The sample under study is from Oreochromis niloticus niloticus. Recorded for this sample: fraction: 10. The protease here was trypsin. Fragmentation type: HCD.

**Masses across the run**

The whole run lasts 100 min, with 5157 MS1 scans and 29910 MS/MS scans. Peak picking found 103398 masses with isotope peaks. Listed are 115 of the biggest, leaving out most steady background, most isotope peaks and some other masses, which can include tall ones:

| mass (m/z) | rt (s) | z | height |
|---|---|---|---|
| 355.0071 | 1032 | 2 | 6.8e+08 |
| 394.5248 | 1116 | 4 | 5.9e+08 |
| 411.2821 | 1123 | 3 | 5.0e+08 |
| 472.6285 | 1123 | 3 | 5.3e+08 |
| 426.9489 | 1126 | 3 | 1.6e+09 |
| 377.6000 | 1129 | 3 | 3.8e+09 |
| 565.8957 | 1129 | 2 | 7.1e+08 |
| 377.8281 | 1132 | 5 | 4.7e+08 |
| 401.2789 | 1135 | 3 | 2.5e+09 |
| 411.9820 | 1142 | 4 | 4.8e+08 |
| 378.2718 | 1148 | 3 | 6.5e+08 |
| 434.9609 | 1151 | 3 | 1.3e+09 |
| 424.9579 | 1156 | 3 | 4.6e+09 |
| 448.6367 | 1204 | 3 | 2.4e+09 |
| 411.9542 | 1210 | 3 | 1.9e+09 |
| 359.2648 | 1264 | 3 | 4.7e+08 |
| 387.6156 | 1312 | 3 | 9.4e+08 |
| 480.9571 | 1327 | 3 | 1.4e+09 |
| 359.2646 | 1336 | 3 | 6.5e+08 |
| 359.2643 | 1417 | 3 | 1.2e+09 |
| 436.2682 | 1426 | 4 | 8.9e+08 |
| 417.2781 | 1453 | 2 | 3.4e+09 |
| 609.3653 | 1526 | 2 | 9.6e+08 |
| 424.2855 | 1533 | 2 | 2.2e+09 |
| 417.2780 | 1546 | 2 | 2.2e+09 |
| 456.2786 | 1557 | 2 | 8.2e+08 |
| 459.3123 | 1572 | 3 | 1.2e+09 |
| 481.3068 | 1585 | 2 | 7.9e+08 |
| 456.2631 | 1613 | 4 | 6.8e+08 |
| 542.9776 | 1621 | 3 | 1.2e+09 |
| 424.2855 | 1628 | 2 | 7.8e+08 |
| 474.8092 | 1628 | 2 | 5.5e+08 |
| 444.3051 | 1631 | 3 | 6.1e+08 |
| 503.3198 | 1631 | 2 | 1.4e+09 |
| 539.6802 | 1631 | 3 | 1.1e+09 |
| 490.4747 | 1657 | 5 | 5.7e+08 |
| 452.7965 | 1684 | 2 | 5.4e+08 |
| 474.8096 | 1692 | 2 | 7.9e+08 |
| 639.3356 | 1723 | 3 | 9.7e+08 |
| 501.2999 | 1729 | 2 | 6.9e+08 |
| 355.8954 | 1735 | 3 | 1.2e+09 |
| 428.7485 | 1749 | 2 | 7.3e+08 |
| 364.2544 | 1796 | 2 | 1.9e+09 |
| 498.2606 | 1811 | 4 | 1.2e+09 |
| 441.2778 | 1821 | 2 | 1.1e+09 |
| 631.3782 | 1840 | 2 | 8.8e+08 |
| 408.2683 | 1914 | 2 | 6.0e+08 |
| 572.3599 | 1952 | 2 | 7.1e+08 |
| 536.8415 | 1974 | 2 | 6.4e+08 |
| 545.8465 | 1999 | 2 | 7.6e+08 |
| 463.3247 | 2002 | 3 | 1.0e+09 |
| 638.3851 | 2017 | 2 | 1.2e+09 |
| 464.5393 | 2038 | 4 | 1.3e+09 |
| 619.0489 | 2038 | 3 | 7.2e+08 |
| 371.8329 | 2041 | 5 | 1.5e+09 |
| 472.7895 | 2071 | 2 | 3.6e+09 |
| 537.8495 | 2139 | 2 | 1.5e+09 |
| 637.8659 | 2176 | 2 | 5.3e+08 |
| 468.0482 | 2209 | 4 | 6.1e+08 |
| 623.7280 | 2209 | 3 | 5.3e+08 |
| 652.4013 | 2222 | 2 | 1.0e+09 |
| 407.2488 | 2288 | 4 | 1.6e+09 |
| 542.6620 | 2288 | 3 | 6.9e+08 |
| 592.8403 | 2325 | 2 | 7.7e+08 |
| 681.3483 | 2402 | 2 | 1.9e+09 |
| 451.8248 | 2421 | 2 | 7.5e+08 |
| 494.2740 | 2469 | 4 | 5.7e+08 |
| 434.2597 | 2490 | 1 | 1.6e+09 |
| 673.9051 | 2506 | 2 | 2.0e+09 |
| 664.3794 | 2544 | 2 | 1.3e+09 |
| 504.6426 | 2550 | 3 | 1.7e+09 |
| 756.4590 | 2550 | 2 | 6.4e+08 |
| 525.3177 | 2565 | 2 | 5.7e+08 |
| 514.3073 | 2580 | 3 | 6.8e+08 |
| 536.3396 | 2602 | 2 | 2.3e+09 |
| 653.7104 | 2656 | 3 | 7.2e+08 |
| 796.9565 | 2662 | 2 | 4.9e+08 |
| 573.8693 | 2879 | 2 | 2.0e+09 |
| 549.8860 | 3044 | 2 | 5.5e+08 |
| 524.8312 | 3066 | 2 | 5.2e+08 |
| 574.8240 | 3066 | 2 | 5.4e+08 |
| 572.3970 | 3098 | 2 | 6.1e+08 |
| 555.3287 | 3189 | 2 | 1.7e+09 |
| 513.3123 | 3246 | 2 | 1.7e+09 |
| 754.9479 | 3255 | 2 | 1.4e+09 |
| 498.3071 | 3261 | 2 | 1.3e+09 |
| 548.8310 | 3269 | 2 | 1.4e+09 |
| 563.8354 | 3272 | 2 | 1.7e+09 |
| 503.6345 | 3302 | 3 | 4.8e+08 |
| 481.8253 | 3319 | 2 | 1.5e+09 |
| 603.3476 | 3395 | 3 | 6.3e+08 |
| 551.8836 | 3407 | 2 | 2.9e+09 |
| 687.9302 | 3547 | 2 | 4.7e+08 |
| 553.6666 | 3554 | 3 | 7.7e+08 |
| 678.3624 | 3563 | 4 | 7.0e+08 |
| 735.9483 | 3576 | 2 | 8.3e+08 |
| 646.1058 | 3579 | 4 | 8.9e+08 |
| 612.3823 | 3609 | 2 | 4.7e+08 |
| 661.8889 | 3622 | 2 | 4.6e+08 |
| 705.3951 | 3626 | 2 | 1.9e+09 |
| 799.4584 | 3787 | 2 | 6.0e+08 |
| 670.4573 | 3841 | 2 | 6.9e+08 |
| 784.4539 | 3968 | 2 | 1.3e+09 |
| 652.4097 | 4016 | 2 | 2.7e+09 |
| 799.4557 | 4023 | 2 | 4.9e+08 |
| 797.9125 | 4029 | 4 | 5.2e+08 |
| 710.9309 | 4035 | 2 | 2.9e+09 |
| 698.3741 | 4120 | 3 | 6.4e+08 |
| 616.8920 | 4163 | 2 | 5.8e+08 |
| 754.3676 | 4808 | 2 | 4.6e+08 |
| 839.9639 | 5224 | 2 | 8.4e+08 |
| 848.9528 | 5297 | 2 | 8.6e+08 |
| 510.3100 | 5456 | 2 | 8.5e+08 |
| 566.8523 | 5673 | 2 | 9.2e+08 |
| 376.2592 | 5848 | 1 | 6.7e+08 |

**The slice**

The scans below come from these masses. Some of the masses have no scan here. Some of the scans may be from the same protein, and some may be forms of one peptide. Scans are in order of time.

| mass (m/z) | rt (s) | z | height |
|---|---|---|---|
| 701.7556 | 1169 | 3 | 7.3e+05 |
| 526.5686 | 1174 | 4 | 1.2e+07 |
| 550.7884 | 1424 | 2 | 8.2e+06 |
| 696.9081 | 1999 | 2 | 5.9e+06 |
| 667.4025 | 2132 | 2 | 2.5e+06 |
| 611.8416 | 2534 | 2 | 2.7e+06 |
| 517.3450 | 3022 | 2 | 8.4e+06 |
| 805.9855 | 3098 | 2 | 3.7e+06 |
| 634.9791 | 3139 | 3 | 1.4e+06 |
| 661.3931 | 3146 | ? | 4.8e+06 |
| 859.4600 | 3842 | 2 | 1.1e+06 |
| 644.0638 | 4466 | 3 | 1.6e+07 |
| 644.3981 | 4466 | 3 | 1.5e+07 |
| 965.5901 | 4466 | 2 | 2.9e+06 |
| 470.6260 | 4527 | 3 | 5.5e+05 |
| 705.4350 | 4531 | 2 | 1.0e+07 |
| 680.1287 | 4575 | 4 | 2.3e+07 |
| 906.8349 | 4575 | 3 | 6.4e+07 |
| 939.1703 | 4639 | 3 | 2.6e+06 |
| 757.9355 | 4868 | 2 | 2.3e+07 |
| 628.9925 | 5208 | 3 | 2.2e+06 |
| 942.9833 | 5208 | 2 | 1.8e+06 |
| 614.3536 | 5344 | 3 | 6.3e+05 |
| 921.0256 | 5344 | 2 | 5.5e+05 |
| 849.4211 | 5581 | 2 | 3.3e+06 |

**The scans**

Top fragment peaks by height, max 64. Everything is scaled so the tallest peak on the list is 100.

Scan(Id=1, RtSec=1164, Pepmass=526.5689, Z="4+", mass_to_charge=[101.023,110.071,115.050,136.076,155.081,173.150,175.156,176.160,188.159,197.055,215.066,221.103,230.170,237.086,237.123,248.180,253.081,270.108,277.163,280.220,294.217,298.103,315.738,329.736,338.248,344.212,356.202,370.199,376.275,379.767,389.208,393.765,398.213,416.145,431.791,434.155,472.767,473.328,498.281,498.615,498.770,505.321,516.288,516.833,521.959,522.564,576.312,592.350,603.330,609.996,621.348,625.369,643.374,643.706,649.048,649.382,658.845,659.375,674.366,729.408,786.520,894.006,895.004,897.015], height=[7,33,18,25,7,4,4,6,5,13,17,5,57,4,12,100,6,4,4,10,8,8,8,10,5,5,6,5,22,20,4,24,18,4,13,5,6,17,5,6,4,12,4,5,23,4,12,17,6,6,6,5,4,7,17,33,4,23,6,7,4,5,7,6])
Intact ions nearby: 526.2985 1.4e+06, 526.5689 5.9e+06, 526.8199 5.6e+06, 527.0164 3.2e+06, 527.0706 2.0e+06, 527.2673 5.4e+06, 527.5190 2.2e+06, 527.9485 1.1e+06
Fragment annotation: 376.275 y(1) +K[+229.1629]; 431.791 y(3) 2+ +EK[+229.1629]; 659.375 y(7) 2+; 294.217 b(1) 2+ +[+229.1629]-K[+229.1629]; 329.736 b(2) 2+ +A; 786.520 b(3) +Q; 393.765 b(3) 2+; 621.348 b(7) 2+; 230.170 tag ion
Putative IDs: {"[+229.1629]-K[+229.1629]AQPNEDEK[+229.1629]K[+229.1629]": "90%"}
Protein: Cofilin 1 (CFL1, I3JDA8)

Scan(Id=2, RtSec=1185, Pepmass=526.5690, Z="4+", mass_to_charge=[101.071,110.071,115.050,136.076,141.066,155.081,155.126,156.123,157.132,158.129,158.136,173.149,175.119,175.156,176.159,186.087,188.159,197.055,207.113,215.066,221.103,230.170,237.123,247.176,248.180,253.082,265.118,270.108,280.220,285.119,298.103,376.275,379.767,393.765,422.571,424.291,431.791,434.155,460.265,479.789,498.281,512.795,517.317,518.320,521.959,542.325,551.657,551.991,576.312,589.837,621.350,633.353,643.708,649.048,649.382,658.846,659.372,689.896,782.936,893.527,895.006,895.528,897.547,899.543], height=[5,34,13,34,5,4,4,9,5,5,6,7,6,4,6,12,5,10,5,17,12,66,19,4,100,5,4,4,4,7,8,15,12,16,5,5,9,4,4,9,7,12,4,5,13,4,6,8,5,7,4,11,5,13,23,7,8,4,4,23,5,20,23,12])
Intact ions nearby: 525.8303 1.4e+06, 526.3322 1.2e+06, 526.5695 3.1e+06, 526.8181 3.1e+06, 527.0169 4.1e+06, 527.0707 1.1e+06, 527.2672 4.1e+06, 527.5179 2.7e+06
Same precursor as scan 1 and at about the same time. The peaks in common include scan 1's b(3) 2+, b(7) 2+, y(1), y(3) 2+ and y(7) 2+.
Fragment annotation: 376.275 y(1) +K[+229.1629]; 431.791 y(3) 2+ +EK[+229.1629]; 659.372 y(7) 2+; 393.765 b(3) 2+ +[+229.1629]-K[+229.1629]AQ; 621.350 b(7) 2+; 101.071 Imm-Q; 230.170 tag ion
Putative IDs: {"[+229.1629]-K[+229.1629]AQPNEDEK[+229.1629]K[+229.1629]": "90%"}
Protein: Cofilin 1 (CFL1, I3JDA8)

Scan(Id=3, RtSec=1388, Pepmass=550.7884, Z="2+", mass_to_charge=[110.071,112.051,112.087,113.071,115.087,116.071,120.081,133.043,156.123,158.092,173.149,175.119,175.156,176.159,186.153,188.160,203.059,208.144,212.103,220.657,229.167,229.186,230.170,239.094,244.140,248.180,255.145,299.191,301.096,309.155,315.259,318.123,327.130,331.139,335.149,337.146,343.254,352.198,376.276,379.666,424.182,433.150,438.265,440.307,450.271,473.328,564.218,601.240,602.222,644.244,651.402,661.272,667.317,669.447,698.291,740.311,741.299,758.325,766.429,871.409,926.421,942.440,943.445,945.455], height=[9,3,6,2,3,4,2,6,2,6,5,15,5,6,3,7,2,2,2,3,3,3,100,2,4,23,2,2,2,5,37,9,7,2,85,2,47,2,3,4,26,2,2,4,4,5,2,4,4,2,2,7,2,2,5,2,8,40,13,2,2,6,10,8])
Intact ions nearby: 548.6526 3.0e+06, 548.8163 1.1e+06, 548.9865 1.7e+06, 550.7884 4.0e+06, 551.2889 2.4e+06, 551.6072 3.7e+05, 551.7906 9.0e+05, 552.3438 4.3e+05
Fragment annotation: 175.119 y(1) +R; 335.149 y(2) +C[+57.0215]; 564.218 y(4) +ND; 661.272 y(5) +P; 331.139 y(5) 2+; 758.325 y(6) +P; 379.666 y(6) 2+; 343.254 b(1) +[+229.1629]-L; 440.307 b(2) +P; 651.402 b(4) +PN; 766.429 b(5) +D; 158.092 y(1)-NH3; 318.123 y(2)-NH3; 433.150 y(3)-NH3; 644.244 y(5)-NH3; 740.311 y(6)-H2O; 741.299 y(6)-NH3; 315.259 a(1); 212.103 int. PN; 309.155 int. PPN; 327.130 int. PND; 424.182 int. PPND; 112.087 Imm-R-NH3; 133.043 Imm-C(cam); 230.170 tag ion
Putative IDs: {"[+229.1629]-LPPNDC[+57.0215]R": "99%"}
Protein: Cofilin 1 (CFL1, I3JDA8)

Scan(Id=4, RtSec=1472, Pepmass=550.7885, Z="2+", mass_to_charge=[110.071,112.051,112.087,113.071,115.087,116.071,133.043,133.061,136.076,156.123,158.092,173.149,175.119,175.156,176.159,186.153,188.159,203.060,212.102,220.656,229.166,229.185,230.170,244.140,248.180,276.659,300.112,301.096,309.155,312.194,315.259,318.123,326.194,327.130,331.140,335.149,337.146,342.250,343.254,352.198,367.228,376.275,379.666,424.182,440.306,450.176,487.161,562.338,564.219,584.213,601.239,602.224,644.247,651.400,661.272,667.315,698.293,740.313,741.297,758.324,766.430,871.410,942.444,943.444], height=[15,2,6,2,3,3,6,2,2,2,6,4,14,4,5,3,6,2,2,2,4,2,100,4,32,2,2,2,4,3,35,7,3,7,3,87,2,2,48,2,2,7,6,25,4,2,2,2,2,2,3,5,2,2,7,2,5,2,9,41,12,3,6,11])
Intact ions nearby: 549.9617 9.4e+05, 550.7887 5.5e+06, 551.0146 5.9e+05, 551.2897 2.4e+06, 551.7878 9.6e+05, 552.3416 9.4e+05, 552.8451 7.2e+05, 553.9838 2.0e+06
The same precursor as scan 3. Shared peaks include scan 3's b(5), y(1), y(2), y(4), y(5), y(5) 2+, y(6) and y(6) 2+.
Fragment annotation: 175.119 y(1) +R; 335.149 y(2) +C[+57.0215]; 450.176 y(3) +D; 564.219 y(4) +N; 661.272 y(5) +P; 331.140 y(5) 2+; 758.324 y(6) +P; 379.666 y(6) 2+; 343.254 b(1) +[+229.1629]-L; 440.306 b(2) +P; 651.400 b(4) +PN; 766.430 b(5) +D; 158.092 y(1)-NH3; 318.123 y(2)-NH3; 644.247 y(5)-NH3; 740.313 y(6)-H2O; 741.297 y(6)-NH3; 315.259 a(1); 212.102 int. PN; 309.155 int. PPN; 327.130 int. PND; 424.182 int. PPND; 487.161 int. PNDC[+57.0215]; 584.213 int. PPNDC[+57.0215]; 112.087 Imm-R-NH3; 133.043 Imm-C(cam); 230.170 tag ion
Putative IDs: {"[+229.1629]-LPPNDC[+57.0215]R": "99%"}
Protein: Cofilin 1 (CFL1, I3JDA8)

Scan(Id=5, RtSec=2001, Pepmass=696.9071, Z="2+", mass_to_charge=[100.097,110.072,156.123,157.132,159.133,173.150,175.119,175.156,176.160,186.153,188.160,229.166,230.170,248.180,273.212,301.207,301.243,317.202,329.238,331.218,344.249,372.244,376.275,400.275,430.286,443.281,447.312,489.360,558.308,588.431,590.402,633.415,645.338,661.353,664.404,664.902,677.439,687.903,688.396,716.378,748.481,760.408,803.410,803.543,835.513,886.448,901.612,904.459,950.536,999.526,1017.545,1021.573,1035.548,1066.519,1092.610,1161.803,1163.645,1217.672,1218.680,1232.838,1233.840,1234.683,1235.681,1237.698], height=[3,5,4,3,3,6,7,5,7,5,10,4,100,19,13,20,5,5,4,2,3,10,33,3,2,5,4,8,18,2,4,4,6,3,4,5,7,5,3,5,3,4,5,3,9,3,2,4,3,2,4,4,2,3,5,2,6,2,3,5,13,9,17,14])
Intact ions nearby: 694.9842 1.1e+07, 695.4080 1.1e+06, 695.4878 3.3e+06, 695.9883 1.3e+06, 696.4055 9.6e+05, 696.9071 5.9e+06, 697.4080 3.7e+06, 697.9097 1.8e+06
Fragment annotation: 376.275 y(1) +K[+229.1629]; 489.360 y(2) +L; 590.402 y(3) +T; 677.439 y(4) +S; 748.481 y(5) +A; 835.513 y(6) +S; 950.536 y(7) +D; 1021.573 y(8) +A; 1092.610 y(9) +A; 301.207 b(1) +[+229.1629]-A; 372.244 b(2) +A; 443.281 b(3) +A; 558.308 b(4) +D; 645.338 b(5) +S; 716.378 b(6) +A; 803.410 b(7) +S; 904.459 b(8) +T; 1017.545 b(9) +L; 886.448 b(8)-H2O; 999.526 b(9)-H2O; 273.212 a(1); 344.249 a(2); 687.903 precursor-H2O 2+; 688.396 precursor-NH3 2+; 230.170 tag ion
Putative IDs: {"[+229.1629]-AAADSASTLK[+229.1629]": "99%"}
Protein: Scaffold attachment factor B (SAFB, I3J205)

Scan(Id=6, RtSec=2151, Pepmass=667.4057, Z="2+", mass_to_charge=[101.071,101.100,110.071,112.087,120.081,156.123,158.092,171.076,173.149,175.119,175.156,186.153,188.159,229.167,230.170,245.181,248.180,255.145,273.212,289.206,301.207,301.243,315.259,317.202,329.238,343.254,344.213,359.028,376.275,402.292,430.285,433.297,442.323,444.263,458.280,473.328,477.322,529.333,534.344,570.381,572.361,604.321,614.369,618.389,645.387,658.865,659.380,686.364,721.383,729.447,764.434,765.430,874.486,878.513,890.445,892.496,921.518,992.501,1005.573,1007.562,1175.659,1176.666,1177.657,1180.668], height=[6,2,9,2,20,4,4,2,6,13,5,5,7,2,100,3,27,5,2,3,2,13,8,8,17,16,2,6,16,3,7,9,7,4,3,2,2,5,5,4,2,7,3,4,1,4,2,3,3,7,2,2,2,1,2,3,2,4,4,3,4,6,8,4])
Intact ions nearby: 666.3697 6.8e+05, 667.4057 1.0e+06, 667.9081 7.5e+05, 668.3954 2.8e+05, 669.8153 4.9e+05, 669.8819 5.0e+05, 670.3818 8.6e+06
Fragment annotation: 376.275 y(1) +K[+229.1629]; 433.297 y(2) +G; 534.344 y(3) +T; 764.434 y(5) +TE; 892.496 y(6) +Q; 1005.573 y(7) +I; 329.238 b(1) +[+229.1629]-V; 442.323 b(2) +I; 570.381 b(3) +Q; 874.486 y(6)-H2O; 301.243 a(1); 101.071 Imm-Q; 230.170 tag ion
Putative IDs: {"[+229.1629]-VIQTETGK[+229.1629]": "85%", "something else": "15%"}
Protein: SWI/SNF related BAF chromatin remodeling complex subunit ATPase 2 (smarca2, A0A669EET5)

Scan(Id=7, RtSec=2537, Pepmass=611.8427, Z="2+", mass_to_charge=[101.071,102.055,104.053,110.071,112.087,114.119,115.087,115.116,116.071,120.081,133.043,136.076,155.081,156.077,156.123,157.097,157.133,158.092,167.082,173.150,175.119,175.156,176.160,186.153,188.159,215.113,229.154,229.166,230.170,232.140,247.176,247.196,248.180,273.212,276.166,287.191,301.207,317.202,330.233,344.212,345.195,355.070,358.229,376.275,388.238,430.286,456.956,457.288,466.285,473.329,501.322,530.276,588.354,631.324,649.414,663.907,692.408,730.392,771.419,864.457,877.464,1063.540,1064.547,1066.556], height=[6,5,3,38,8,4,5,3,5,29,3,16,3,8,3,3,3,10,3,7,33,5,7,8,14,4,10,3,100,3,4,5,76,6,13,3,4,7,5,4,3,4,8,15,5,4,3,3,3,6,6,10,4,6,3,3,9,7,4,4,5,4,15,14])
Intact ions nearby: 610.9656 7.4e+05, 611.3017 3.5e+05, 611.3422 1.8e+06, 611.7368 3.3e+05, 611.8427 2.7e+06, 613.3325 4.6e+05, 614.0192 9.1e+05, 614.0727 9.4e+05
Fragment annotation: 175.119 y(1) +R; 232.140 y(2) +G; 692.408 y(6); 864.457 y(8) +GD; 358.229 b(1) +[+229.1629]-Q; 530.276 b(3) +GD; 631.324 b(4) +T; 730.392 b(5) +V; 877.464 b(6) +F; 158.092 y(1)-NH3; 215.113 y(2)-NH3; 330.233 a(1); 101.071 Imm-Q; 112.087 Imm-R-NH3; 120.081 Imm-F; 230.170 tag ion
Putative IDs: {"[+229.1629]-QGDTVFIGR picked at isotope +1": "99%"}
Protein: Dynactin subunit 1 (DCTN1, I3KVE5)

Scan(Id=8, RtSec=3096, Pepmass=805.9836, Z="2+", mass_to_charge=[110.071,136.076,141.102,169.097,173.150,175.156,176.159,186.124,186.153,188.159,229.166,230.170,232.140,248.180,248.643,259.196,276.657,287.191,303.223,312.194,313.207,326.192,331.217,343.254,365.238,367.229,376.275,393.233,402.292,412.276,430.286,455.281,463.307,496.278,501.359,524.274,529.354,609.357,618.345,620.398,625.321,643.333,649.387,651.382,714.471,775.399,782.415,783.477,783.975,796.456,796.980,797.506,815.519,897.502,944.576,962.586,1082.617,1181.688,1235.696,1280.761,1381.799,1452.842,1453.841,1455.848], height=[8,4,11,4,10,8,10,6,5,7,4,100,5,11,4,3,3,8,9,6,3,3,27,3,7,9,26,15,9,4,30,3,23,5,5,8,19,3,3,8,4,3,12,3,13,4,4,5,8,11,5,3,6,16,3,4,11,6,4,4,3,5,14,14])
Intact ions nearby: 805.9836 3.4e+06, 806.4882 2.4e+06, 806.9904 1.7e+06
Fragment annotation: 376.275 y(1) +K[+229.1629]; 463.307 y(2) +S; 1082.617 y(5) +M[+15.9949]DK[+229.1629]; 1181.688 y(6) +V; 1280.761 y(7) +V; 331.217 b(1) +[+229.1629]-T; 430.286 b(2) +V; 529.354 b(3) +V; 1235.696 b(7); 412.276 b(2)-H2O; 609.357 b(7)-H2O 2+; 303.223 a(1); 402.292 a(2); 501.359 a(3); 796.980 precursor-H2O 2+; 230.170 tag ion
Putative IDs: {"[+229.1629]-TVVM[+15.9949]DK[+229.1629]SK[+229.1629]": "35%", "something else": "65%"}
Protein: Scaffold attachment factor B (SAFB, I3J205), if the peptide is right

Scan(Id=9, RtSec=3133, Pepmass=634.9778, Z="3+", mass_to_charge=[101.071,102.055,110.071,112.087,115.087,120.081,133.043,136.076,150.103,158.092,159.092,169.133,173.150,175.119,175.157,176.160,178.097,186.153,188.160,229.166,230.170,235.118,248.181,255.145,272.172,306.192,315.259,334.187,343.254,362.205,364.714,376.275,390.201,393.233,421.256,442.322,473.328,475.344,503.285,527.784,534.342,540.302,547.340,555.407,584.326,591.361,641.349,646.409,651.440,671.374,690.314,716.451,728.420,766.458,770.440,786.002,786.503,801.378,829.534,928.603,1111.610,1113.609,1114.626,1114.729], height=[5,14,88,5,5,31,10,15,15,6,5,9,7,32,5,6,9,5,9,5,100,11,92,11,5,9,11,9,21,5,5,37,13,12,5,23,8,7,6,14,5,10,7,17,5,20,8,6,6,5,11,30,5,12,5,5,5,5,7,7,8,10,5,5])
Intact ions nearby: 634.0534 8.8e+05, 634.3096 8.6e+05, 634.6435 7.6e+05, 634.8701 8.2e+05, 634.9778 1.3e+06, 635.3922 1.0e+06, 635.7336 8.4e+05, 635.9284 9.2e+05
Fragment annotation: 175.119 y(1) +R; 421.256 y(3) +FV; 534.342 y(4) +I; 591.361 y(5) +G; 728.420 y(6) +H; 364.714 y(6) 2+; 393.233 b(1) +[+229.1629]-Y; 540.302 b(2) +F; 641.349 b(3) +T; 801.378 b(4) +C[+57.0215]; 158.092 y(1)-NH3; 102.055 Imm-E; 110.071 Imm-H; 112.087 Imm-R-NH3; 120.081 Imm-F; 133.043 Imm-C(cam); 136.076 Imm-Y; 230.170 tag ion
Putative IDs: {"[+229.1629]-YFTC[+57.0215]EENHGIFVR picked at isotope +2": "80%", "[+229.1629]-YFTC[+57.0215]EEN[+0.9840]HGIFVR picked at isotope +1": "15%"}
Protein: Dynactin subunit 1 (DCTN1, I3KVE5)

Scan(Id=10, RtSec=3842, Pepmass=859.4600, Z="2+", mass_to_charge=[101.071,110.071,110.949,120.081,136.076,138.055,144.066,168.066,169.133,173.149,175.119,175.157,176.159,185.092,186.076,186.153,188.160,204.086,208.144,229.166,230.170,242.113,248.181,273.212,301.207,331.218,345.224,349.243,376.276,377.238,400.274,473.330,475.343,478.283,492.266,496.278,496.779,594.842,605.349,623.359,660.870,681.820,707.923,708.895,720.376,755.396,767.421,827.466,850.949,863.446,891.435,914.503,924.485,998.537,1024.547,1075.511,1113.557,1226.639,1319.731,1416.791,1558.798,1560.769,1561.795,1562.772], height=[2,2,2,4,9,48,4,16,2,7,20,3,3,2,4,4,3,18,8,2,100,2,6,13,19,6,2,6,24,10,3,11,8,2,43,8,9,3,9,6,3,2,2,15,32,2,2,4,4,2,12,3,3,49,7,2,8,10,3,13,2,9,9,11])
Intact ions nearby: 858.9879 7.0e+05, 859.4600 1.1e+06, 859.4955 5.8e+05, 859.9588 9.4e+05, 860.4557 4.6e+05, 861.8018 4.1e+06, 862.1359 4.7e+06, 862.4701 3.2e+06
Fragment annotation: 175.119 y(1) +R; 345.224 y(3) +GL; 827.466 y(8); 998.537 y(10) +GN; 1113.557 y(11) +N[+0.9840]; 1226.639 y(12) +L; 377.238 b(1) +[+229.1629]-F; 492.266 b(2) +D; 605.349 b(3) +L; 720.376 b(4) +N[+0.9840]; 891.435 b(6) +GN; 924.485 y(9)-NH3; 349.243 a(1); 863.446 a(6); 850.949 precursor-NH3 2+; 101.071 Imm-Q; 120.081 Imm-F; 230.170 tag ion
Putative IDs: {"[+229.1629]-FDLN[+0.9840]GNPVQGTGLR": "99%"}
Protein: Dynactin subunit 1 (DCTN1, I3KVE5)

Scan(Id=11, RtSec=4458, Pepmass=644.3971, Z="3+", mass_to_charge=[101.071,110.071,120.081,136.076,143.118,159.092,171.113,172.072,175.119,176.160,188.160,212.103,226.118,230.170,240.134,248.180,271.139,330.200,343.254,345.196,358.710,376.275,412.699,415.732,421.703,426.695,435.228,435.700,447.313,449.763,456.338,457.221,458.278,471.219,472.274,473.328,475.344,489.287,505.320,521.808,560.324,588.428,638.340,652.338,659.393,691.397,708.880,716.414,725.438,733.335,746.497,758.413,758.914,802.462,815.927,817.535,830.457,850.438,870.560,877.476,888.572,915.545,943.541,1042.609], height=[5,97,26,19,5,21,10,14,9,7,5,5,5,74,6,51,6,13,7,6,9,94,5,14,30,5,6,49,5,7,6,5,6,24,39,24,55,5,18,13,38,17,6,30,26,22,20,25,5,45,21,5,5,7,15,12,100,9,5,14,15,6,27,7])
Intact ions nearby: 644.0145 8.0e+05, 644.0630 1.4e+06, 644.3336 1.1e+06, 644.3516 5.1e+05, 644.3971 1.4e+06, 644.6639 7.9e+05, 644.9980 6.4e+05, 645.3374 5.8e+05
Fragment annotation: 376.275 y(1) +K[+229.1629]; 475.344 y(2) +V; 588.428 y(3) +L; 746.497 y(5) +TG; 817.535 y(6) +A; 888.572 y(7) +A; 489.287 b(3) +[+229.1629]-TTG; 560.324 b(4) +A; 659.393 b(5) +V; 716.414 b(6) +G; 830.457 b(7) +N; 943.541 b(8) +I; 1042.609 b(9) +V; 870.560 y(7)-H2O; 802.462 a(7); 915.545 a(8); 271.139 int. VGN; 230.170 tag ion
Putative IDs: {"[+229.1629]-TTGAVGNIVAATGLVK[+229.1629] picked at isotope +1": "99%"}
Protein: Synuclein, beta (SNCB, A0A669EGY0)

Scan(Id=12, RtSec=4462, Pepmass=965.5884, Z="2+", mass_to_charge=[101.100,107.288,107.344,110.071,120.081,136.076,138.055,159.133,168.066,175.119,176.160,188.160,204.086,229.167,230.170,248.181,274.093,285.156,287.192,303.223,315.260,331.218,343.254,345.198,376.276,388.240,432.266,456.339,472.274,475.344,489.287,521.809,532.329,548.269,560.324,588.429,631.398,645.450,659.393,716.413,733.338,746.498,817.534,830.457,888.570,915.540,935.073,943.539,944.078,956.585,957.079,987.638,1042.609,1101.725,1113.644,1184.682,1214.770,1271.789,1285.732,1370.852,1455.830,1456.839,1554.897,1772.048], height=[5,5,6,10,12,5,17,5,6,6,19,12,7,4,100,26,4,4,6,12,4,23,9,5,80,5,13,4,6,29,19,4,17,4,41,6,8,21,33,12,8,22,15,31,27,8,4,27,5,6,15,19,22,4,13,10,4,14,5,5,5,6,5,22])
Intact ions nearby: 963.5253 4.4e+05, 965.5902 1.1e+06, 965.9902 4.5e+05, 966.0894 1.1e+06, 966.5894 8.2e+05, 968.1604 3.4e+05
Fragment annotation: 376.276 y(1) +K[+229.1629]; 475.344 y(2) +V; 588.429 y(3) +L; 645.450 y(4) +G; 746.498 y(5) +T; 817.534 y(6) +A; 888.570 y(7) +A; 987.638 y(8) +V; 1214.770 y(10) +NI; 1271.789 y(11) +G; 1370.852 y(12) +V; 331.218 b(1) +[+229.1629]-T; 432.266 b(2) +T; 489.287 b(3) +G; 560.324 b(4) +A; 659.393 b(5) +V; 716.413 b(6) +G; 830.457 b(7) +N; 943.539 b(8) +I; 1042.609 b(9) +V; 1113.644 b(10) +A; 1184.682 b(11) +A; 1285.732 b(12) +T; 1455.830 b(14) +GL; 1554.897 b(15) +V; 303.223 a(1); 532.329 a(4); 631.398 a(5); 915.540 a(8); 956.585 precursor-H2O 2+; 957.079 precursor-NH3 2+; 285.156 int. GNI; 230.170 tag ion; 1456.839 b(14) isotope
Putative IDs: {"[+229.1629]-TTGAVGNIVAATGLVK[+229.1629]": "99%"}
Protein: Synuclein, beta (SNCB, A0A669EGY0)

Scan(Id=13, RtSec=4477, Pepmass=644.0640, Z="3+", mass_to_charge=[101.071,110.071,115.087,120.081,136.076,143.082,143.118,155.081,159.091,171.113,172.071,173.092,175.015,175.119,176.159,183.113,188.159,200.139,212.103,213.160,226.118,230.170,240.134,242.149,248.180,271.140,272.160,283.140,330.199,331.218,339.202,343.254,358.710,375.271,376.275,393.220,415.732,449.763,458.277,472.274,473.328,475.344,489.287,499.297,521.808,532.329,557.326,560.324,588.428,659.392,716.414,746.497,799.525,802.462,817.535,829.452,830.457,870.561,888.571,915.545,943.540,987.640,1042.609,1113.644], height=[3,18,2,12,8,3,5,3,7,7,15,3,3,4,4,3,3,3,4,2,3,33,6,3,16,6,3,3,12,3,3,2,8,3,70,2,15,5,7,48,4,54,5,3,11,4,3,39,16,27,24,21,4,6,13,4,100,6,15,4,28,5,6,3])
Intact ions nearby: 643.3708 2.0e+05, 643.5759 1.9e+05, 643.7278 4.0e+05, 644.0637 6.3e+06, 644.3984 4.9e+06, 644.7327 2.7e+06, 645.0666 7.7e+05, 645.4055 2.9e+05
The same neutral mass as scan 12, at another charge and at about the same time. Recurring here: that scan's b(10), y(1), y(2), y(3), y(5), y(6), y(7) and y(8).
Fragment annotation: 376.275 y(1) +K[+229.1629]; 475.344 y(2) +V; 588.428 y(3) +L; 746.497 y(5) +TG; 817.535 y(6) +A; 888.571 y(7) +A; 987.640 y(8) +V; 331.218 b(1) +[+229.1629]-T; 489.287 b(3) +TG; 560.324 b(4) +A; 659.392 b(5) +V; 716.414 b(6) +G; 830.457 b(7) +N; 943.540 b(8) +I; 1042.609 b(9) +V; 1113.644 b(10) +A; 799.525 y(6)-H2O; 870.561 y(7)-H2O; 532.329 a(4); 802.462 a(7); 915.545 a(8); 115.087 int. AA-CO; 143.082 int. AA; 143.118 int. AV-CO; 155.081 int. AT-H2O; 171.113 int. AV; 172.071 int. GN; 173.092 int. AT; 213.160 int. IV; 242.149 int. VAA; 271.140 int. VGN; 272.160 int. TGL; 230.170 tag ion
Putative IDs: {"[+229.1629]-TTGAVGNIVAATGLVK[+229.1629]": "99%"}
Protein: Synuclein, beta (SNCB, A0A669EGY0)

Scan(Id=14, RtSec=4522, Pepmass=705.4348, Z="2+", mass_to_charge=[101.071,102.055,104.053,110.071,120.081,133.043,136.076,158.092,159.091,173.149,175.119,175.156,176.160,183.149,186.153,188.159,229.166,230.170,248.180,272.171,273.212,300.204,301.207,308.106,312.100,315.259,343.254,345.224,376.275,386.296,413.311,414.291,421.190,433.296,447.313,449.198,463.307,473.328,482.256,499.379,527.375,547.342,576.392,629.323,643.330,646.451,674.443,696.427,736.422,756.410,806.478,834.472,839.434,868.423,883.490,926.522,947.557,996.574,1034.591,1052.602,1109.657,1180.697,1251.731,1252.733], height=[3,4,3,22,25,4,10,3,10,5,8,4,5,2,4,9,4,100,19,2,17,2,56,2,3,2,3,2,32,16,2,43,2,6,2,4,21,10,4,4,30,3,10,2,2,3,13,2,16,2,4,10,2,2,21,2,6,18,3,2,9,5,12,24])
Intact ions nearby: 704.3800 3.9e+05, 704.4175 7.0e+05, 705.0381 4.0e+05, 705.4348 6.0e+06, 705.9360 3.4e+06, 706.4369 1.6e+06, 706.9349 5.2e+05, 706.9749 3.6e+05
Fragment annotation: 376.275 y(1) +K[+229.1629]; 463.307 y(2) +S; 576.392 y(3) +L; 736.422 y(4) +C[+57.0215]; 883.490 y(5) +F; 996.574 y(6) +L; 1109.657 y(7) +I; 301.207 b(1) +[+229.1629]-A; 414.291 b(2) +I; 527.375 b(3) +L; 674.443 b(4) +F; 834.472 b(5) +C[+57.0215]; 947.557 b(6) +L; 1034.591 b(7) +S; 273.212 a(1); 386.296 a(2); 499.379 a(3); 646.451 a(4); 806.478 a(5); 696.427 precursor-H2O 2+; 308.106 int. FC[+57.0215]; 421.190 int. LFC[+57.0215]; 120.081 Imm-F; 133.043 Imm-C(cam); 230.170 tag ion
Putative IDs: {"[+229.1629]-AILFC[+57.0215]LSK[+229.1629]": "99%"}
Protein: Cofilin 1 (CFL1, I3JDA8)

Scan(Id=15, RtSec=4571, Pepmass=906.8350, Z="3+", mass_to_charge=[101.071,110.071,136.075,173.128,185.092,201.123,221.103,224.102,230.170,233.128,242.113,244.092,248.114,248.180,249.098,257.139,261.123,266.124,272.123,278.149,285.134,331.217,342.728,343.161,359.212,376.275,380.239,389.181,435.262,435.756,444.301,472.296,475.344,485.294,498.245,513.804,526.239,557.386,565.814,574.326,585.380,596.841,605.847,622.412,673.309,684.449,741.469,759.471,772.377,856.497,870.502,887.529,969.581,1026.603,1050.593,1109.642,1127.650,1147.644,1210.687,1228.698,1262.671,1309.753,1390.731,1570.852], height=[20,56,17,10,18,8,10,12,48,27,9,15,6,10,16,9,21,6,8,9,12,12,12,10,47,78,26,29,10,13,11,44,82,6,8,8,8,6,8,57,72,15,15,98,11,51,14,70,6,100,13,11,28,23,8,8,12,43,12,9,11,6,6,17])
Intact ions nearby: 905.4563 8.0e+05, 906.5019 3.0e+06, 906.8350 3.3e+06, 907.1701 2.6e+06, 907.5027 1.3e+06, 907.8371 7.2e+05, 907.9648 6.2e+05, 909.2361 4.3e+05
Fragment annotation: 376.275 y(1) +K[+229.1629]; 475.344 y(2) +V; 622.412 y(3) +F; 759.471 y(4) +H; 380.239 y(4) 2+; 887.529 y(5) +Q; 1050.593 y(6) +Y; 1147.644 y(7) +P; 574.326 y(7) 2+; 1262.671 y(8) +D; 1390.731 y(9) +Q; 359.212 b(1) +[+229.1629]-E; 472.296 b(2) +I; 585.380 b(3) +L; 684.449 b(4) +V; 741.469 b(5) +G; 856.497 b(6) +D; 969.581 b(7) +L; 1026.603 b(8) +G; 1127.650 b(9) +T; 1228.698 b(10) +T; 1570.852 b(13) +VQD; 870.502 y(5)-NH3; 435.756 y(5)-NH3 2+; 565.814 y(7)-NH3 2+; 1109.642 b(9)-H2O; 1210.687 b(10)-H2O; 1309.753 b(11)-H2O; 331.217 a(1); 444.301 a(2); 557.386 a(3); 173.128 int. TV-CO; 201.123 int. TV; 233.128 int. PY-CO; 244.092 int. QD; 257.139 int. HF-CO; 261.123 int. PY; 266.124 int. QH; 272.123 int. VGD; 285.134 int. HF; 343.161 int. VQD; 389.181 int. PYQ; 526.239 int. PYQH; 673.309 int. PYQHF; 772.377 int. PYQHFV; 101.071 Imm-Q; 110.071 Imm-H; 136.075 Imm-Y; 230.170 tag ion
Putative IDs: {"[+229.1629]-EILVGDLGTTVQDPYQHFVK[+229.1629] picked at isotope +1": "99%"}
Protein: Cofilin 1 (CFL1, I3JDA8)

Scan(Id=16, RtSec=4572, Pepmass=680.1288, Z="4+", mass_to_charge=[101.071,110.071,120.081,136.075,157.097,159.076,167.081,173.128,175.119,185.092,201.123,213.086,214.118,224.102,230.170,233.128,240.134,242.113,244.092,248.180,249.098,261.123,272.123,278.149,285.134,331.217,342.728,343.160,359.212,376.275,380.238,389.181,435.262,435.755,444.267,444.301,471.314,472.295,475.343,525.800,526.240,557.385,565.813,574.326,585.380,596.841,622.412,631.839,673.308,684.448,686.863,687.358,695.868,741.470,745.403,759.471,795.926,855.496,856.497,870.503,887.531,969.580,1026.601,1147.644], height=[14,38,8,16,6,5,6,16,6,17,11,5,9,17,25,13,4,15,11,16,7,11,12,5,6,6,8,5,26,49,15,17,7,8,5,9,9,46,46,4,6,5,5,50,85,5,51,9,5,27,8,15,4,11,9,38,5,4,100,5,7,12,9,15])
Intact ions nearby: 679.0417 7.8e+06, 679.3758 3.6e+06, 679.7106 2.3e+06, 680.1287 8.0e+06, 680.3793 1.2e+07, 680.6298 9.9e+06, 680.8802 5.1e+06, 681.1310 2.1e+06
Fragment annotation: 376.275 y(1) +K[+229.1629]; 475.343 y(2) +V; 622.412 y(3) +F; 759.471 y(4) +H; 380.238 y(4) 2+; 887.531 y(5) +Q; 444.267 y(5) 2+; 525.800 y(6) 2+ +Y; 1147.644 y(7) +P; 574.326 y(7) 2+; 631.839 y(8) 2+ +D; 695.868 y(9) 2+ +Q; 745.403 y(10) 2+ +V; 795.926 y(11) 2+ +T; 359.212 b(1) +[+229.1629]-E; 472.295 b(2) +I; 585.380 b(3) +L; 684.448 b(4) +V; 741.470 b(5) +G; 856.497 b(6) +D; 969.580 b(7) +L; 1026.601 b(8) +G; 870.503 y(5)-NH3; 435.755 y(5)-NH3 2+; 565.813 y(7)-NH3 2+; 686.863 y(9)-H2O 2+; 687.358 y(9)-NH3 2+; 331.217 a(1); 444.301 a(2); 557.385 a(3); 157.097 int. VG; 159.076 int. GT; 173.128 int. TV-CO; 185.092 int. DP-CO; 201.123 int. TV; 213.086 int. DP; 233.128 int. PY-CO; 244.092 int. QD; 261.123 int. PY; 272.123 int. VGD; 285.134 int. HF; 343.160 int. VQD; 389.181 int. PYQ; 526.240 int. PYQH; 673.308 int. PYQHF; 101.071 Imm-Q; 110.071 Imm-H; 120.081 Imm-F; 136.075 Imm-Y; 230.170 tag ion
Putative IDs: {"[+229.1629]-EILVGDLGTTVQDPYQHFVK[+229.1629]": "99%"}
Protein: Cofilin 1 (CFL1, I3JDA8)

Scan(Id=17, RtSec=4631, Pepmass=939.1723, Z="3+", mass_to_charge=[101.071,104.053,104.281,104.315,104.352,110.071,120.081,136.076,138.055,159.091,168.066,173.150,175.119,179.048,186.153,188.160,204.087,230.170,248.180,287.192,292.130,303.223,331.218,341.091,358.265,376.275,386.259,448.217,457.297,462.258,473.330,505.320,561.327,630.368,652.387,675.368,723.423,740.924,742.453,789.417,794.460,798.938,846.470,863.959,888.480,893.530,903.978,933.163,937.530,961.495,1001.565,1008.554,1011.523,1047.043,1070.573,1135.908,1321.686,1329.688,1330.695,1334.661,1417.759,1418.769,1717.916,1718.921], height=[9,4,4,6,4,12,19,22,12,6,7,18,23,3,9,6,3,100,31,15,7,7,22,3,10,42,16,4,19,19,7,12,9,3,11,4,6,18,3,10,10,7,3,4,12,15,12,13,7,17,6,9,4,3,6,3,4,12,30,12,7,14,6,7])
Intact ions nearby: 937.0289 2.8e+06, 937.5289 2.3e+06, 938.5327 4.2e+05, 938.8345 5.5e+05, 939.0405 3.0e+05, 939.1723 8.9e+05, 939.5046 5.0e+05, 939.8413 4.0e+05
Fragment annotation: none made
Putative IDs: unassigned

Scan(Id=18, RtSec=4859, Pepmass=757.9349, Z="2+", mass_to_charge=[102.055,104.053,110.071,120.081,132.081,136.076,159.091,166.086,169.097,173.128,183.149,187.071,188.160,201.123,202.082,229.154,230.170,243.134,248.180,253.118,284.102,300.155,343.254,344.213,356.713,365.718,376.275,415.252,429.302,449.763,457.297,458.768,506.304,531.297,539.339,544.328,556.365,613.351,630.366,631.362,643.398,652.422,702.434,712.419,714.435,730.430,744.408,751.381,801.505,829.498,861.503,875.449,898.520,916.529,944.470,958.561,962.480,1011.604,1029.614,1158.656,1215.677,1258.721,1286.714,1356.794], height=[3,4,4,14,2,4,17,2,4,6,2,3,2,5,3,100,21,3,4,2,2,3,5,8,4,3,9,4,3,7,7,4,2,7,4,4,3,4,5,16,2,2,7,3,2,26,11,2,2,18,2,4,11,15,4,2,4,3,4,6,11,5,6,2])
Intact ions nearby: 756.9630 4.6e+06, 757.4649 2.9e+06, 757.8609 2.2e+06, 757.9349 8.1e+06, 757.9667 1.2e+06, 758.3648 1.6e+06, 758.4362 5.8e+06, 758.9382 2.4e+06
Fragment annotation: 229.154 y(2) +PL; 343.254 b(1) +[+229.1629]-L; 457.297 b(3) +GG; 544.328 b(4) +S; 631.362 b(5) +S; 730.430 b(6) +V; 829.498 b(7) +V; 916.529 b(8) +S; 1029.614 b(9) +L; 1158.656 b(10) +E; 1215.677 b(11) +G; 1286.714 b(12) +A; 613.351 b(5)-H2O; 712.419 b(6)-H2O; 898.520 b(8)-H2O; 1011.604 b(9)-H2O; 429.302 a(3); 702.434 a(6); 801.505 a(7); 1258.721 a(12); 169.097 int. AP; 173.128 int. SL-CO; 187.071 int. EG; 201.123 int. SL; 202.082 int. GGS; 243.134 int. LE; 300.155 int. LEG; 102.055 Imm-E; 230.170 tag ion
Putative IDs: {"[+229.1629]-LGGSSVVSLEGAPL": "99%"}
Protein: Cofilin 1 (CFL1, I3JDA8)
Likely interfering peptide: [+229.1629]-NIVSAFLYK[+229.1629] (2+), giving 376.275 y(1); 539.339 y(2); 556.365 b(3); 643.398 b(4); 652.422 y(3); 714.435 b(5); 861.503 b(6)

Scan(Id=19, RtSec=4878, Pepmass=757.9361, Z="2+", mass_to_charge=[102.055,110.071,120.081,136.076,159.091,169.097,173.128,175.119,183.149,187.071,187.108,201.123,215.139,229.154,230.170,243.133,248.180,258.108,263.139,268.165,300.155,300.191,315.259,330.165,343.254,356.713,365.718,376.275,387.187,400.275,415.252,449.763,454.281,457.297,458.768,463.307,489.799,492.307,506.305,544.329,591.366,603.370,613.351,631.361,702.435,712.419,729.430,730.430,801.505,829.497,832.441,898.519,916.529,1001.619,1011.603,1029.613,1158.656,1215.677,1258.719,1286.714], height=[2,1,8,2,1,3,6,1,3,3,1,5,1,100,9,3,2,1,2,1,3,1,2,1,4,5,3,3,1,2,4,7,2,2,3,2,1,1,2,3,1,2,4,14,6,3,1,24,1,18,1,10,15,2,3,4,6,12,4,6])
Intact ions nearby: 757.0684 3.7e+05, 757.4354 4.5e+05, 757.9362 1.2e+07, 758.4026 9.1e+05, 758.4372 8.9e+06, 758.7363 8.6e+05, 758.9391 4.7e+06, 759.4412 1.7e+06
Same precursor as scan 18 and at about the same time. Shared peaks include that scan's b(6), b(7), b(8), b(9), b(10), b(11), b(12) and y(2).
Fragment annotation: 229.154 y(2) +PL; 300.191 y(3) +A; 343.254 b(1) +[+229.1629]-L; 400.275 b(2) +G; 457.297 b(3) +G; 544.329 b(4) +S; 631.361 b(5) +S; 730.430 b(6) +V; 829.497 b(7) +V; 916.529 b(8) +S; 1029.613 b(9) +L; 1158.656 b(10) +E; 1215.677 b(11) +G; 1286.714 b(12) +A; 613.351 b(5)-H2O; 712.419 b(6)-H2O; 898.519 b(8)-H2O; 1011.603 b(9)-H2O; 315.259 a(1); 603.370 a(5); 702.435 a(6); 801.505 a(7); 1001.619 a(9); 1258.719 a(12); 169.097 int. AP; 173.128 int. SL-CO; 187.071 int. EG; 187.108 int. SV; 201.123 int. SL; 215.139 int. LE-CO; 243.133 int. LE; 258.108 int. EGA; 300.155 int. LEG; 330.165 int. SLE; 387.187 int. SLEG; 102.055 Imm-E; 230.170 tag ion
Putative IDs: {"[+229.1629]-LGGSSVVSLEGAPL": "99%"}
Protein: Cofilin 1 (CFL1, I3JDA8)

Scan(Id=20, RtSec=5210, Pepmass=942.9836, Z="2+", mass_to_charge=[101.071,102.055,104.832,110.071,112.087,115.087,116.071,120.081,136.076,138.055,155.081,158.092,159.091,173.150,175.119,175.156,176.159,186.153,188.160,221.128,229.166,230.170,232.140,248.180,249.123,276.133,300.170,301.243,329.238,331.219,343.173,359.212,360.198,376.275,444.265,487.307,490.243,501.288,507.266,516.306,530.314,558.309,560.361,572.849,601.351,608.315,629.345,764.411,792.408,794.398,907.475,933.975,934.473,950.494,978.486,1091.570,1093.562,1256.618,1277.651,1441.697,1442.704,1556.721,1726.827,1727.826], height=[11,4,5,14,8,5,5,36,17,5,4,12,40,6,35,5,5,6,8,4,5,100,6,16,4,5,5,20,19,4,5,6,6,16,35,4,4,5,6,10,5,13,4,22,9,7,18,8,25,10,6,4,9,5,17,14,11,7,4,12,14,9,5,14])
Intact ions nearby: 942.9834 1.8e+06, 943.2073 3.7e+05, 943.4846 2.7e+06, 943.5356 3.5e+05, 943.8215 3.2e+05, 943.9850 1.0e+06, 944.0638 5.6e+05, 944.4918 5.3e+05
Fragment annotation: 175.119 y(1) +R; 232.140 y(2) +G; 360.198 y(3) +Q; 507.266 y(4) +F; 608.315 y(5) +T; 794.398 y(6) +W; 907.475 y(7) +L; 1093.562 y(8) +W; 1256.618 y(9) +Y; 1441.697 y(11) +NA; 1556.721 y(12) +D; 329.238 b(1) +[+229.1629]-V; 444.265 b(2) +D; 558.309 b(3) +N; 629.345 b(4) +A; 792.408 b(5) +Y; 978.486 b(6) +W; 1091.570 b(7) +L; 1277.651 b(8) +W; 158.092 y(1)-NH3; 343.173 y(3)-NH3; 490.243 y(4)-NH3; 301.243 a(1); 530.314 a(3); 601.351 a(4); 764.411 a(5); 950.494 a(6); 933.975 precursor-H2O 2+; 934.473 precursor-NH3 2+; 221.128 int. TF-CO; 249.123 int. TF; 276.133 int. FQ; 300.170 int. WL; 101.071 Imm-Q; 112.087 Imm-R-NH3; 120.081 Imm-F; 136.076 Imm-Y; 159.091 Imm-W; 230.170 tag ion; 1442.704 y(11) isotope
Putative IDs: {"[+229.1629]-VDNAYWLWTFQGR": "99%"}
Protein: Eukaryotic translation initiation factor 3 subunit B (EIF3B, A0A669B7V5)

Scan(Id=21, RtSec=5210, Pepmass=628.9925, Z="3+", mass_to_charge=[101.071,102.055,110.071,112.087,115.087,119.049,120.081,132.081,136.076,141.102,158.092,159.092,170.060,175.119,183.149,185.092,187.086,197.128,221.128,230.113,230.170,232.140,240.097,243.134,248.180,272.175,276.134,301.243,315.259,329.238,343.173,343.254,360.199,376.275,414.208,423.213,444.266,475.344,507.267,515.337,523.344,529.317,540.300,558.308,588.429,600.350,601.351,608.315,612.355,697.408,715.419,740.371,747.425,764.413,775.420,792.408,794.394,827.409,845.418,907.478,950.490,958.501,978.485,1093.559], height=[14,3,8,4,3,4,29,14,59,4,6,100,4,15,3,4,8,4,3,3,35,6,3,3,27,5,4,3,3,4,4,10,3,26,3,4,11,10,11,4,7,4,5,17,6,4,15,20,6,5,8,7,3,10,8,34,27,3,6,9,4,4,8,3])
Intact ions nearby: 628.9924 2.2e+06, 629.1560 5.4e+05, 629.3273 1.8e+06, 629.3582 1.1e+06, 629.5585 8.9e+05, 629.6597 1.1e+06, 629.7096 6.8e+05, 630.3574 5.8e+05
The same neutral mass as scan 20, in a different charge state and at about the same time. Recurring here: scan 20's y(1), y(2), y(3), y(4), y(5), y(6), y(7) and y(8).
Fragment annotation: 175.119 y(1) +R; 232.140 y(2) +G; 360.199 y(3) +Q; 507.267 y(4) +F; 608.315 y(5) +T; 794.394 y(6) +W; 907.478 y(7) +L; 1093.559 y(8) +W; 329.238 b(1) +[+229.1629]-V; 444.266 b(2) +D; 558.308 b(3) +N; 792.408 b(5) +AY; 978.485 b(6) +W; 158.092 y(1)-NH3; 343.173 y(3)-NH3; 540.300 b(3)-H2O; 301.243 a(1); 764.413 a(5); 950.490 a(6); 276.134 int. FQ; 101.071 Imm-Q; 112.087 Imm-R-NH3; 120.081 Imm-F; 136.076 Imm-Y; 159.092 Imm-W; 230.170 tag ion
Putative IDs: {"[+229.1629]-VDNAYWLWTFQGR": "99%"}
Protein: Eukaryotic translation initiation factor 3 subunit B (EIF3B, A0A669B7V5)

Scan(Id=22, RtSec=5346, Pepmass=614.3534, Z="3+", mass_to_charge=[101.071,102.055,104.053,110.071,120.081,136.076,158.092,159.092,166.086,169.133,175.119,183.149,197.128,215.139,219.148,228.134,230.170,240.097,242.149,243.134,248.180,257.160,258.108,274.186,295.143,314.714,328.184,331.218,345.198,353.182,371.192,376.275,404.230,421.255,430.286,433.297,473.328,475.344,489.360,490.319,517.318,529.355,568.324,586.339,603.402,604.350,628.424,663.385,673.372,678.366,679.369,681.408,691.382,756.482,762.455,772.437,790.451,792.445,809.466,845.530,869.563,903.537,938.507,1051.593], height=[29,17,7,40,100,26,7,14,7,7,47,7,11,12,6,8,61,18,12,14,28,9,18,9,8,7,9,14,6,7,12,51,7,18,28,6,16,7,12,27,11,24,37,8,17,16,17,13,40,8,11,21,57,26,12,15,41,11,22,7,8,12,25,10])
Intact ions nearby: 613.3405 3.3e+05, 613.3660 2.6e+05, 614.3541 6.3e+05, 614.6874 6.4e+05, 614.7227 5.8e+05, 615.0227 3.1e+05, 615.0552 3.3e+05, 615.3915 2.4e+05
Fragment annotation: 175.119 y(1) +R; 274.186 y(2) +V; 421.255 y(3) +F; 568.324 y(4) +F; 681.408 y(5) +L; 809.466 y(6) +Q; 938.507 y(7) +E; 1051.593 y(8) +I; 331.218 b(1) +[+229.1629]-T; 430.286 b(2) +V; 517.318 b(3) +S; 604.350 b(4) +S; 691.382 b(5) +S; 790.451 b(6) +V; 903.537 b(7) +I; 158.092 y(1)-NH3; 257.160 y(2)-NH3; 404.230 y(3)-NH3; 792.445 y(6)-NH3; 586.339 b(4)-H2O; 673.372 b(5)-H2O; 772.437 b(6)-H2O; 663.385 a(5); 762.455 a(6); 215.139 int. IE-CO; 240.097 int. EQ-H2O; 242.149 int. QL; 243.134 int. IE; 258.108 int. EQ; 295.143 int. FF; 353.182 int. IEQ-H2O; 371.192 int. IEQ; 101.071 Imm-Q; 102.055 Imm-E; 120.081 Imm-F; 230.170 tag ion
Putative IDs: {"[+229.1629]-TVSSSVIEQLFFVR": "99%"}
Protein: Nuclear receptor subfamily 2, group F, member 2 (NR2F2, A0A669E5L9)
Likely interfering peptide: [+229.1629]-SIVVQLQEILNK[+229.1629] (3+), giving 376.275 y(1); 490.319 y(2); 529.355 b(3); 603.402 y(3); 628.424 b(4); 756.482 b(5); 845.530 y(5); 869.563 b(6)

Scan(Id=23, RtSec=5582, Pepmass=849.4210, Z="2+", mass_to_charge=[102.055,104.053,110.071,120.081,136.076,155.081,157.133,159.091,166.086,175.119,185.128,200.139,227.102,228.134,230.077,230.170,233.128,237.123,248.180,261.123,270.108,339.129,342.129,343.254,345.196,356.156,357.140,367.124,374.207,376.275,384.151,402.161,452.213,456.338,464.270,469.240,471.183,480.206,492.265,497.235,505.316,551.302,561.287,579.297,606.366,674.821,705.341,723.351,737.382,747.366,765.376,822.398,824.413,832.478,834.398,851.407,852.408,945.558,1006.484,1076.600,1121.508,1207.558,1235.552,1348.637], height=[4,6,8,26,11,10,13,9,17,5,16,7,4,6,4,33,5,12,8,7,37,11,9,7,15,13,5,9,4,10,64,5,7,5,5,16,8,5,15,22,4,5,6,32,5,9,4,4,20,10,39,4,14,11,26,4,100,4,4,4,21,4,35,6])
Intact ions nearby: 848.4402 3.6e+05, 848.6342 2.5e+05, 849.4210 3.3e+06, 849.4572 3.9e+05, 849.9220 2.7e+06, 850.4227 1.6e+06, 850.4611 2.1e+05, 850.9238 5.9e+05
Fragment annotation: 166.086 y(1) +F; 237.123 y(2) +A; 345.196 b(1) +[+229.1629]-D; 492.265 b(2) +F; 579.297 b(3) +S; 765.376 b(4) +W; 852.408 b(5) +S; 1006.484 b(7) +PG; 1121.508 b(8) +D; 1235.552 b(9) +N; 1348.637 b(10) +I; 561.287 b(3)-H2O; 747.366 b(4)-H2O; 834.398 b(5)-H2O; 464.270 a(2); 551.302 a(3); 737.382 a(4); 824.413 a(5); 1207.558 a(9); 155.081 int. PG; 157.133 int. IA-CO; 185.128 int. IA; 200.139 int. NI-CO; 228.134 int. NI; 230.077 int. DN; 270.108 int. PGD; 357.140 int. SPGD; 384.151 int. PGDN; 497.235 int. PGDNI; 120.081 Imm-F; 159.091 Imm-W; 230.170 tag ion
Putative IDs: {"[+229.1629]-DFSWSPGDNIIAF": "99%"}
Protein: Eukaryotic translation initiation factor 3 subunit B (EIF3B, A0A669B7V5)

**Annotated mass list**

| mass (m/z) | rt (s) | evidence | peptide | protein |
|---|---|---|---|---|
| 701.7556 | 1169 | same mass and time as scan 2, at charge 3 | [+229.1629]-K[+229.1629]AQPNEDEK[+229.1629]K[+229.1629] | CFL1 |
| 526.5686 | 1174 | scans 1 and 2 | [+229.1629]-K[+229.1629]AQPNEDEK[+229.1629]K[+229.1629] | CFL1 |
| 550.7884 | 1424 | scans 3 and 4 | [+229.1629]-LPPNDC[+57.0215]R | CFL1 |
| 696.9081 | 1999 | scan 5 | [+229.1629]-AAADSASTLK[+229.1629] | SAFB |
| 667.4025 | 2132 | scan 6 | [+229.1629]-VIQTETGK[+229.1629] | smarca2 |
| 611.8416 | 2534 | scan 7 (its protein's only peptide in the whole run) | [+229.1629]-QGDTVFIGR picked at isotope +1 | DCTN1 (rests on one peptide) |
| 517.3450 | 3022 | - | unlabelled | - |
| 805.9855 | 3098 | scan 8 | [+229.1629]-TVVM[+15.9949]DK[+229.1629]SK[+229.1629] (only a guess) | SAFB, if the peptide is right |
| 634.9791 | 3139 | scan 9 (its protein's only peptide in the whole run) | [+229.1629]-YFTC[+57.0215]EENHGIFVR picked at isotope +2 (uncertain) | DCTN1 (rests on one peptide) |
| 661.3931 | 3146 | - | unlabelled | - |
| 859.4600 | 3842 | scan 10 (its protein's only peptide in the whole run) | [+229.1629]-FDLN[+0.9840]GNPVQGTGLR | DCTN1 (rests on one peptide) |
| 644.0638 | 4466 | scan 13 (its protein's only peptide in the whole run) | [+229.1629]-TTGAVGNIVAATGLVK[+229.1629] | SNCB (rests on one peptide) |
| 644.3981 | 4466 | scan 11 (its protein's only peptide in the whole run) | [+229.1629]-TTGAVGNIVAATGLVK[+229.1629] picked at isotope +1 | SNCB (rests on one peptide) |
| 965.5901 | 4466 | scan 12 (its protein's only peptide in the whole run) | [+229.1629]-TTGAVGNIVAATGLVK[+229.1629] | SNCB (rests on one peptide) |
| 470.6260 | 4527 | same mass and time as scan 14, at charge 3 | [+229.1629]-AILFC[+57.0215]LSK[+229.1629] | CFL1 |
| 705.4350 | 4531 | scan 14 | [+229.1629]-AILFC[+57.0215]LSK[+229.1629] | CFL1 |
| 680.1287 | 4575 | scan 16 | [+229.1629]-EILVGDLGTTVQDPYQHFVK[+229.1629] | CFL1 |
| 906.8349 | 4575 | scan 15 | [+229.1629]-EILVGDLGTTVQDPYQHFVK[+229.1629] picked at isotope +1 | CFL1 |
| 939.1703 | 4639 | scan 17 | unlabelled | - |
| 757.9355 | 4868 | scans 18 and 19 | [+229.1629]-LGGSSVVSLEGAPL | CFL1 |
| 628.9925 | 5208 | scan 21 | [+229.1629]-VDNAYWLWTFQGR | EIF3B |
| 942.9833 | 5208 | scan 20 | [+229.1629]-VDNAYWLWTFQGR | EIF3B |
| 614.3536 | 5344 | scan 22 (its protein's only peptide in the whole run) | [+229.1629]-TVSSSVIEQLFFVR | NR2F2 (rests on one peptide) |
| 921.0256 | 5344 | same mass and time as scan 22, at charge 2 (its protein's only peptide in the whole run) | [+229.1629]-TVSSSVIEQLFFVR | NR2F2 (rests on one peptide) |
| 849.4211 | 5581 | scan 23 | [+229.1629]-DFSWSPGDNIIAF | EIF3B |

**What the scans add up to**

- Scans 1, 2, 3, 4, 14, 15, 16, 18 and 19: 5 peptides of Cofilin 1 (CFL1, I3JDA8). These scans cover residues 5-14, 19-26, 38-57, 59-65 and 137-150 of its 150 residues.
- Scans 7, 9 and 10: 3 peptides of Dynactin subunit 1 (DCTN1, I3KVE5). These scans cover residues 64-76, 634-647 and 1235-1243 of its 1274 residues.
- Scans 20, 21 and 23: 2 peptides of Eukaryotic translation initiation factor 3 subunit B (EIF3B, A0A669B7V5). These scans cover residues 336-348 and 544-556 of its 699 residues.